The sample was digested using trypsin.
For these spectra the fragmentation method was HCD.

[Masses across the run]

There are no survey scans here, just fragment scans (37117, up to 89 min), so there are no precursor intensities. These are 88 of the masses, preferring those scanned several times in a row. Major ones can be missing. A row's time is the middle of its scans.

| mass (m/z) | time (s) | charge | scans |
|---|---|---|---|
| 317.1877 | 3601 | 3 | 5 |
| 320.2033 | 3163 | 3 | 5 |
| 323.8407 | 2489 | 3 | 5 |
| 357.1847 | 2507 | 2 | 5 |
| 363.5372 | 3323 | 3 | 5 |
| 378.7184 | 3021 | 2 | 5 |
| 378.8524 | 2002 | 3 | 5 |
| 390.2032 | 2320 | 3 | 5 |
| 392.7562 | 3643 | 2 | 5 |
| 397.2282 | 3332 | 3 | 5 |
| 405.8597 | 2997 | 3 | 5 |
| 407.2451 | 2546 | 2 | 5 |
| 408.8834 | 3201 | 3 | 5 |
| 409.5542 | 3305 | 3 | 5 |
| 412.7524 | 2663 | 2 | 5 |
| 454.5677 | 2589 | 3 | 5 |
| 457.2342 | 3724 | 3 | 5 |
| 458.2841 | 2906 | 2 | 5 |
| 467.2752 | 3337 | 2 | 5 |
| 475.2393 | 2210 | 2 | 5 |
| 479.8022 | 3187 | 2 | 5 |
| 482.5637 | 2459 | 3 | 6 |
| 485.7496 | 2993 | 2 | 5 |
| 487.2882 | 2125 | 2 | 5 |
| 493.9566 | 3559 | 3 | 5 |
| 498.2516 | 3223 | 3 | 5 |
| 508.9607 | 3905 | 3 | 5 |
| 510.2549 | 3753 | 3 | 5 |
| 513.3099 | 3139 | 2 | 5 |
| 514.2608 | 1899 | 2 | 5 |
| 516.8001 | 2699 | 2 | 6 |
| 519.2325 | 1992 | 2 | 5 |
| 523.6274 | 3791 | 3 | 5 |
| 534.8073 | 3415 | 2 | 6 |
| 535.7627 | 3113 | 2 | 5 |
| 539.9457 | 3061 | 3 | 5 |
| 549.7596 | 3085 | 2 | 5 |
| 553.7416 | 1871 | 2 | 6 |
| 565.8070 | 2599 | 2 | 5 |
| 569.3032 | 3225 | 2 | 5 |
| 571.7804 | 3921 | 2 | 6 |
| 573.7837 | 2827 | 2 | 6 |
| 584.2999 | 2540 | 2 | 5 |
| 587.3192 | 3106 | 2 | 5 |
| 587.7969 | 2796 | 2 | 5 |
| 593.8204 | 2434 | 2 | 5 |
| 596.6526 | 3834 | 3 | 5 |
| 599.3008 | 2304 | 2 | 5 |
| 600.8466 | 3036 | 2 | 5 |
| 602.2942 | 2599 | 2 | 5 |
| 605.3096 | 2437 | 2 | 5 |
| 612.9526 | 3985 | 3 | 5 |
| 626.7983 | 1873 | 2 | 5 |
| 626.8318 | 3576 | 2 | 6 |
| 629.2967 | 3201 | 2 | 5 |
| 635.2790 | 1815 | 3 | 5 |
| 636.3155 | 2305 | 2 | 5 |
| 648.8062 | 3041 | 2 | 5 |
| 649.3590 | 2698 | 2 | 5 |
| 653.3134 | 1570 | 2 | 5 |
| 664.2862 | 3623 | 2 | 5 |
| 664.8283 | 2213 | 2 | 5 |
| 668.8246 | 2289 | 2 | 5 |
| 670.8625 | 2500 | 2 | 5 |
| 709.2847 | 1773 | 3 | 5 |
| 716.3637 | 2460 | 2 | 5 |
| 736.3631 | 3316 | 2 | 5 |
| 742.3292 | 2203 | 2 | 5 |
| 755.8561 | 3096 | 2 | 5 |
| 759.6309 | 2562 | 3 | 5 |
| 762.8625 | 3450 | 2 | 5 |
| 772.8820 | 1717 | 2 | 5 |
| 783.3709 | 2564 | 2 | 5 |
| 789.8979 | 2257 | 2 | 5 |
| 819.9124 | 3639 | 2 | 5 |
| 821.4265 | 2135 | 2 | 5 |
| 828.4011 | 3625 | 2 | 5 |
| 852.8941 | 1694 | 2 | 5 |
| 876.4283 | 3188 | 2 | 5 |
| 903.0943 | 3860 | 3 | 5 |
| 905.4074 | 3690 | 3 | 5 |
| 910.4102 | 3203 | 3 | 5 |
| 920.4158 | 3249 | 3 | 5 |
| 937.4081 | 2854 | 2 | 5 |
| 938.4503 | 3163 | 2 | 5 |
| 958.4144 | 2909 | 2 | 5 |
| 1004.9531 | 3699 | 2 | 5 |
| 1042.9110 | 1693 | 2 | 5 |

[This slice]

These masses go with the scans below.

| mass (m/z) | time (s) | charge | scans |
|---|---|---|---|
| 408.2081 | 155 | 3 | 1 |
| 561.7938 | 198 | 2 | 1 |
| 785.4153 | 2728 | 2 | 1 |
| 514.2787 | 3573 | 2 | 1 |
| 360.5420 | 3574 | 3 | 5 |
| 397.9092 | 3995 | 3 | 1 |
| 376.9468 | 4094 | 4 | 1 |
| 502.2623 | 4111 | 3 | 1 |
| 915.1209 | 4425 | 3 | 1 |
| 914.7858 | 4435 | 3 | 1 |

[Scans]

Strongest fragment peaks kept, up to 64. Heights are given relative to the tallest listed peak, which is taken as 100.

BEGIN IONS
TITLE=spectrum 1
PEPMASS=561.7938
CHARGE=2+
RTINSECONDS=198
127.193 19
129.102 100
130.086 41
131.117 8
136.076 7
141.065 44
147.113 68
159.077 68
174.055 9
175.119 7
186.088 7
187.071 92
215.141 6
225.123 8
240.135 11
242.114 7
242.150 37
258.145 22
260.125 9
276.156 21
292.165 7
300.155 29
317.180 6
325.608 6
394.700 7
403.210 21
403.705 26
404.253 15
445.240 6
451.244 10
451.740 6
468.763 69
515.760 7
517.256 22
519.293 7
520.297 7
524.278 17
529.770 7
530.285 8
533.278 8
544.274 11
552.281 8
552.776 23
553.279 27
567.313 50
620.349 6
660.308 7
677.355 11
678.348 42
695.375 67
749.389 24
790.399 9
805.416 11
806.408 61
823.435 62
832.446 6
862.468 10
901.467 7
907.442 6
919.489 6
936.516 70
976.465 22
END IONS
Peptide call: GELQQYKEK (0.99)
Peak identities:
129.102	y1-H2O
187.071	b2
936.516	y7
468.763	y7++
147.113	y1
159.077	a2
695.375	y5
823.435	y6
806.408	y6-NH3
567.313	y4
678.348	y5-NH3
130.086	y1-NH3
242.150	internal-LQ
300.155	b3
553.279	parent-NH3++
403.705	y6-NH3++
976.465	b8
258.145	y2-H2O
276.156	y2
403.210	y6-H2O++
524.278	y8-H2O++
404.253	y3
677.355	y5-H2O
805.416	y6-H2O
533.278	y8++
292.165	internal-YK
136.076	imm Y
919.489	y7-NH3

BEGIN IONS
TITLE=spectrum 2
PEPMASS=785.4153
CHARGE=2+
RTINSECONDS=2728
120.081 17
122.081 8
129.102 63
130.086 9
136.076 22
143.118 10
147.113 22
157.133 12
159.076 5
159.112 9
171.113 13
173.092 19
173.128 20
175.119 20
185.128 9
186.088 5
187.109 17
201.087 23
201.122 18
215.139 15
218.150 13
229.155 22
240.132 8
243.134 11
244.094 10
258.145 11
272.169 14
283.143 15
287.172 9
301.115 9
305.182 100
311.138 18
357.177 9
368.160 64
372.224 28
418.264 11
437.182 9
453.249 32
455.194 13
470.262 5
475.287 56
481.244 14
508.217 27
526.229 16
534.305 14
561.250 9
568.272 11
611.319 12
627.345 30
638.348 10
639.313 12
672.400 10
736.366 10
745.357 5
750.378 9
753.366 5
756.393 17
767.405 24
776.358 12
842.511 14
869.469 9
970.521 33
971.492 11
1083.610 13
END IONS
Peptide call: SVNGEITIEPASPGAK (0.90)
Peak identities:
129.102	y1-H2O
970.521	y10
627.345	y7
372.224	y4
147.113	y1
201.122	y2-NH3
756.393	y8
187.109	b2
283.143	b3-H2O
481.244	internal-PASPGA
1083.610	y11
218.150	y2
258.145	y3-NH3
159.112	a2
869.469	y9
301.115	internal-NGE
130.086	y1-NH3

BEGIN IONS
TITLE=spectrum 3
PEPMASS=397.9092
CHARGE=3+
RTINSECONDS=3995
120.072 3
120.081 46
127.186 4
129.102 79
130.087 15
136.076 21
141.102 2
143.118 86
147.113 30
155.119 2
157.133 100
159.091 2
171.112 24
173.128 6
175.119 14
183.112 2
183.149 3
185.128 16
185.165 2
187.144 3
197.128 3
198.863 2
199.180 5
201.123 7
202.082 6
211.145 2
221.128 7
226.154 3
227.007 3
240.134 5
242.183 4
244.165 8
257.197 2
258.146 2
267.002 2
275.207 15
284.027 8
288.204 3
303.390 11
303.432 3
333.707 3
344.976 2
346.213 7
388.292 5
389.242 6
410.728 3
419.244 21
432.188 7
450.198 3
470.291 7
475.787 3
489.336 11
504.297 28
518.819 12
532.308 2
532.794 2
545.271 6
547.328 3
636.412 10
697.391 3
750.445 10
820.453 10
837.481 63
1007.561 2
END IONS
Peptide call: AIGISNFTIKK (0.99)
Peak identities:
157.133	a2
143.118	internal-IG-CO
129.102	y1-H2O
837.481	y7
120.081	imm F
147.113	y1
504.297	y9++
171.112	internal-IG
419.244	y7++
185.128	b2
130.087	y1-NH3
275.207	y2
489.336	y4
820.453	y7-NH3
636.412	y5
750.445	y6
201.123	internal-IS
173.128	internal-IS-CO
202.082	internal-SN
388.292	y3
240.134	internal-GIS-H2O
450.198	internal-SNFT
410.728	y7-NH3++
475.787	y8++
257.197	y2-H2O
183.112	internal-IS-H2O
258.146	internal-GIS

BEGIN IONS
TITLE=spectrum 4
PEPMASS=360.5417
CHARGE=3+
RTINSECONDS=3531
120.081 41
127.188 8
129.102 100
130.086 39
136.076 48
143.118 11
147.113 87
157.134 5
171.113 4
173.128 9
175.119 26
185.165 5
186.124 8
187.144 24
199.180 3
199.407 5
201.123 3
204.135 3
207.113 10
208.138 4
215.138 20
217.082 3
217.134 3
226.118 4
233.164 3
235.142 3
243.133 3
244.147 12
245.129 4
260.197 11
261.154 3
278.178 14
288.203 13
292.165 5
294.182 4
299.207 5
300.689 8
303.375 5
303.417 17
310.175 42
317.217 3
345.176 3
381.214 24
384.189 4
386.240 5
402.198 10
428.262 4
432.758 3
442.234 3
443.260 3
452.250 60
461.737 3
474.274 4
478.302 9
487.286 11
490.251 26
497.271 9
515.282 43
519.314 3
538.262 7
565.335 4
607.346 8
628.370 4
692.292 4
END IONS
Peptide call: TDKGLIAAYK (0.99)
Peak identities:
129.102	y1-H2O
147.113	y1
452.250	y4
136.076	imm Y
515.282	b5
310.175	y2
130.086	y1-NH3
381.214	y3
487.286	a5
143.118	internal-GL-CO
402.198	b4
497.271	b5-H2O
186.124	internal-KG
299.207	internal-KGL
292.165	y2-H2O
171.113	internal-GL
565.335	y5
628.370	b6
384.189	b4-H2O
345.176	b3
217.082	b2

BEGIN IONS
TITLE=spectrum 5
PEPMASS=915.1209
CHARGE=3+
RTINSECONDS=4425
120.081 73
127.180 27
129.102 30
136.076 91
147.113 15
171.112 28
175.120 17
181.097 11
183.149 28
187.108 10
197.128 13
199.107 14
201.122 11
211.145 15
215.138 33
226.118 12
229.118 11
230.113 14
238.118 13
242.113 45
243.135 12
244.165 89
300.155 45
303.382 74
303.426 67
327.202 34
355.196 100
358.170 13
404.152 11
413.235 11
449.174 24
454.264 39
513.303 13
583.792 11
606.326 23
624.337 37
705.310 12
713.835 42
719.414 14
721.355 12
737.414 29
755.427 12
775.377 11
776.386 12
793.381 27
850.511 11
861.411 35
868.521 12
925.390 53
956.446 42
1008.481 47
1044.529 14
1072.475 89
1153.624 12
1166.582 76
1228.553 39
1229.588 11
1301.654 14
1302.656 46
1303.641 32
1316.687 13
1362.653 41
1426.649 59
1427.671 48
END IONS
Peptide call: ELAGGLTLIGGGNYPTGVFGM[+15.9949]DFSQPK with an M+1 precursor (0.90)
Peak identities:
355.196	y3-NH3
136.076	imm Y
1072.475	y9
244.165	y2
120.081	imm F
1426.649	y13
925.390	y8
1008.481	y9-CH4SO
713.835	y13++
1228.553	y11
624.337	b7-H2O
861.411	y8-CH4SO
215.138	a2
129.102	y1-H2O
737.414	b8-H2O
171.112	internal-GL
606.326	y5
147.113	y1
199.107	internal-PT
1316.687	b14
721.355	y6
755.427	b8
226.118	internal-QP
868.521	b9
243.135	b2
705.310	y13-NH3++
1153.624	b13
181.097	internal-PT-H2O
850.511	b9-H2O

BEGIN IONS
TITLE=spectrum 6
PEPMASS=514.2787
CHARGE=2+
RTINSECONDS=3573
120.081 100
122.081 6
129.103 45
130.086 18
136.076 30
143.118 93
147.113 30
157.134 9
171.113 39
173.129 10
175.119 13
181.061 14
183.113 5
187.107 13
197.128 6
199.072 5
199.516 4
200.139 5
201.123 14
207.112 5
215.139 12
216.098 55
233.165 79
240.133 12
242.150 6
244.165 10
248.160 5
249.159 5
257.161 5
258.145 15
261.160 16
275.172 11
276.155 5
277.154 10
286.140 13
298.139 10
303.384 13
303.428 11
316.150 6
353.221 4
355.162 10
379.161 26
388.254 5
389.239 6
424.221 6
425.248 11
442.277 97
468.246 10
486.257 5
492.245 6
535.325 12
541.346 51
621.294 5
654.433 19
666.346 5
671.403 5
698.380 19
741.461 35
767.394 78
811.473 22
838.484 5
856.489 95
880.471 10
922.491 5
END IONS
Peptide call: FITNYLEK (0.70); else FITNYIEK (0.30)
The sequence fits with Ile and with Leu.
Peak identities, taking the likeliest candidate:
120.081	imm F
233.165	a2
767.394	y6
129.103	y1-H2O
136.076	imm Y
147.113	y1
379.161	internal-TNY
130.086	y1-NH3
261.160	b2
258.145	y2-H2O
880.471	y7
389.239	y3
492.245	internal-ITNY
666.346	y5
276.155	y2
Likely also present: AVDSLVPIGR (2+), giving b2 171.113, y1 175.119, b3 286.140, y4 442.277, b5 486.257, y5 541.346, y6 654.433, y7 741.461, y8 856.489

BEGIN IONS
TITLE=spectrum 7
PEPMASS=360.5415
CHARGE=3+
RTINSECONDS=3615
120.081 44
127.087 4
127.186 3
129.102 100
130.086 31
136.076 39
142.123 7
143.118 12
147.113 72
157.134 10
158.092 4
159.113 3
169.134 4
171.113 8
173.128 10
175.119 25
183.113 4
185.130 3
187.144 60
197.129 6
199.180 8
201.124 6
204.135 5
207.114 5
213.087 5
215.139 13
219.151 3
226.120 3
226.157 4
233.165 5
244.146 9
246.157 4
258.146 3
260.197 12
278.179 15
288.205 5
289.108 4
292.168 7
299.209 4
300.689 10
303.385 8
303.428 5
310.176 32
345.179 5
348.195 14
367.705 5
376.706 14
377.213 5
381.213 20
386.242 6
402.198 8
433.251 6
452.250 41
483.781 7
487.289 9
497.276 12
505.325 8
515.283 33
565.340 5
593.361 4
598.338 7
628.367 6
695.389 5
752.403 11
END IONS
The same precursor as scan 4. The peaks in common include that scan's b4, b5, b6, y1, y2, y3, y4 and y5.
Peptide call: TDKGLIAAYK (0.99)
Peak identities:
129.102	y1-H2O
147.113	y1
452.250	y4
136.076	imm Y
515.283	b5
310.176	y2
130.086	y1-NH3
381.213	y3
497.276	b5-H2O
487.289	a5
402.198	b4
292.168	y2-H2O
628.367	b6
377.213	b8-NH3++
345.179	b3
565.340	y5
299.209	internal-KGL
258.146	b5++

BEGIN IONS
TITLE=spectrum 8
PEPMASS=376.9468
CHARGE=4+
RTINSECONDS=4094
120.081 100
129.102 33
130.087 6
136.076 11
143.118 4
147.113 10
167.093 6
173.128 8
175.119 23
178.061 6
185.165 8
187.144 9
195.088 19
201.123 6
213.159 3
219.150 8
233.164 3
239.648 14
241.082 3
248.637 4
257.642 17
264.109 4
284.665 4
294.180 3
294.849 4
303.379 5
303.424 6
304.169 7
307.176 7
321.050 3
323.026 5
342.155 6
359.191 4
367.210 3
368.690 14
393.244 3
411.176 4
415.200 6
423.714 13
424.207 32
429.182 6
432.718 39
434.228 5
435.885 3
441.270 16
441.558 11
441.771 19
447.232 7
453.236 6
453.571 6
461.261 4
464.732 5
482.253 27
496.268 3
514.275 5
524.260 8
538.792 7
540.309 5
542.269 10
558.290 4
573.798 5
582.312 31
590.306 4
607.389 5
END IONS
Peptide call: FGHSLVQEEFRR (0.99)
Peak identities:
120.081	imm F
432.718	y6++
424.207	y6-NH3++
582.312	y9++
482.253	y7++
175.119	y1
195.088	internal-GH
239.648	y3++
368.690	y5++
423.714	y6-H2O++
542.269	b5
185.165	internal-LV-CO
524.260	b5-H2O
173.128	internal-SL-CO
538.792	y8++
304.169	y4++
167.093	internal-GH-CO
453.571	y11+++ isotope
429.182	b4
342.155	b3
453.236	y11+++
201.123	internal-SL
573.798	y9-NH3++
434.228	y10+++
514.275	a5
411.176	b4-H2O
461.261	y3-NH3
590.306	y4-NH3
213.159	internal-LV

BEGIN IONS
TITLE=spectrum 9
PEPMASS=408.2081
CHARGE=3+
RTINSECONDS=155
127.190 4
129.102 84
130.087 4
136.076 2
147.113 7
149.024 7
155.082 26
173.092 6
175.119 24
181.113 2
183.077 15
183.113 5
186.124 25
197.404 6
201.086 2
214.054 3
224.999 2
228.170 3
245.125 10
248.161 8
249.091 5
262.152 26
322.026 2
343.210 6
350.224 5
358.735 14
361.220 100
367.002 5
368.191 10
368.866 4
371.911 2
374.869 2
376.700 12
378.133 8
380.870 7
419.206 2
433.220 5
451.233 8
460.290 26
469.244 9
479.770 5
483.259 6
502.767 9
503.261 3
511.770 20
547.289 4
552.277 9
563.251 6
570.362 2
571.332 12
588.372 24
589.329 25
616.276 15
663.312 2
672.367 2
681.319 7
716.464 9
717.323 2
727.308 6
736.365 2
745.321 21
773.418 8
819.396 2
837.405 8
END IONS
Peptide call: EAGKTM[+15.9949]EVVSR (0.99)
Peak identities:
361.220	y3
460.290	y4
262.152	y2
589.329	y5
186.124	internal-GK
175.119	y1
745.321	b7-H2O
511.770	y9++
183.077	b2-H2O
616.276	b6-H2O
368.191	b4-H2O
245.125	y2-NH3
502.767	y9-H2O++
469.244	b5-H2O
378.133	internal-TM[+15.9949]E
773.418	y7-CH4SO
837.405	y7
343.210	y3-H2O
173.092	a2
483.259	y8++
479.770	y9-CH4SO++
249.091	internal-TM[+15.9949]
547.289	y10++
503.261	y9-NH3++
181.113	y3++
819.396	y7-H2O
419.206	y7++
736.365	y6
672.367	y6-CH4SO
201.086	b2

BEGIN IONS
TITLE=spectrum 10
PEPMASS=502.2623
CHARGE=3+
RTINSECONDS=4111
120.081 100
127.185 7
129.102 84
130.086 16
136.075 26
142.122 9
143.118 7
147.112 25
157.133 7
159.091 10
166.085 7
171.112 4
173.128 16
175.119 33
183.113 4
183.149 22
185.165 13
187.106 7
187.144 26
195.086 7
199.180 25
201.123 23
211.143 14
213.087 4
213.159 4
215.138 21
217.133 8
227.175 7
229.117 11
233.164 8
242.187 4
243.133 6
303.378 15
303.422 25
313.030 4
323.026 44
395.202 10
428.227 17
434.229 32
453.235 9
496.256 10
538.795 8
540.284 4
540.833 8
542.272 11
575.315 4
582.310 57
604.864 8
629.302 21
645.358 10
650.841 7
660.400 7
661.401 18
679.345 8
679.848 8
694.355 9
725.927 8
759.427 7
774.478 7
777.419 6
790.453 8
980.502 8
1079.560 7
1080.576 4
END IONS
Same neutral mass as scan 8, in a different charge state and at about the same time. Shared peaks include scan 8's b5, y1, y8++, y9++, y10+++ and y11+++.
Peptide call: FGHSLVQEEFRR (0.99)
Peak identities:
120.081	imm F
582.310	y9++
175.119	y1
434.229	y10+++
542.272	b5
395.202	internal-GHSL
496.256	parent-H2O+++
453.235	y11+++
679.848	y11++ isotope
538.795	y8++
679.345	y11++
650.841	y10++

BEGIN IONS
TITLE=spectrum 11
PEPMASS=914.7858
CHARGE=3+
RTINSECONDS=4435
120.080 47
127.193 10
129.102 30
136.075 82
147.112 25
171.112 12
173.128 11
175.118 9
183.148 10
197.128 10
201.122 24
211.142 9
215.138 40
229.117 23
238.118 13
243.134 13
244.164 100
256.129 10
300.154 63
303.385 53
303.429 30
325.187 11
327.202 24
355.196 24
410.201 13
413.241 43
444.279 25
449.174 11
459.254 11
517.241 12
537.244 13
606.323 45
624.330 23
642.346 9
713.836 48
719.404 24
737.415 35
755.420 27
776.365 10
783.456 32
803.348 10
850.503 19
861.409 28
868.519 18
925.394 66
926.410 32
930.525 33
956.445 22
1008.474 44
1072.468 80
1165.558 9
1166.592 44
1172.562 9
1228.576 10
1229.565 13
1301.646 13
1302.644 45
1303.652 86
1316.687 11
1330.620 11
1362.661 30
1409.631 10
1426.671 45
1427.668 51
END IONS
Peptide call: ELAGGLTLIGGGNYPTGVFGM[+15.9949]DFSQPK (0.90)
Peak identities:
244.164	y2
136.075	imm Y
1072.468	y9
925.394	y8
1427.668	y13 isotope
713.836	y13++
120.080	imm F
1426.671	y13
606.323	y5
1008.474	y9-CH4SO
215.138	a2
737.415	b8-H2O
1362.661	y13-CH4SO
129.102	y1-H2O
861.409	y8-CH4SO
755.420	b8
147.112	y1
355.196	y3-NH3
624.330	b7-H2O
850.503	b9-H2O
868.519	b9
238.118	internal-PTG-H2O
243.134	b2
410.201	b5-H2O
171.112	internal-GL
459.254	y4
1316.687	b14
256.129	internal-PTG
1228.576	y11
1409.631	y13-NH3
642.346	b7

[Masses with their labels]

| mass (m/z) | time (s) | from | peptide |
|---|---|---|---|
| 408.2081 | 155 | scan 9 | EAGKTM[+15.9949]EVVSR |
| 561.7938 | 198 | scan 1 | GELQQYKEK |
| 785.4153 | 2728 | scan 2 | SVNGEITIEPASPGAK |
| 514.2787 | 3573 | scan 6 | FITNYLEK (I or L uncertain) |
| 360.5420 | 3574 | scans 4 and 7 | TDKGLIAAYK |
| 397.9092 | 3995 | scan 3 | AIGISNFTIKK |
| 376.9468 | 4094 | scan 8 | FGHSLVQEEFRR |
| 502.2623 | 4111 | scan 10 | FGHSLVQEEFRR |
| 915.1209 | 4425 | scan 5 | ELAGGLTLIGGGNYPTGVFGM[+15.9949]DFSQPK with an M+1 precursor |
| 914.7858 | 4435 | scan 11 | ELAGGLTLIGGGNYPTGVFGM[+15.9949]DFSQPK |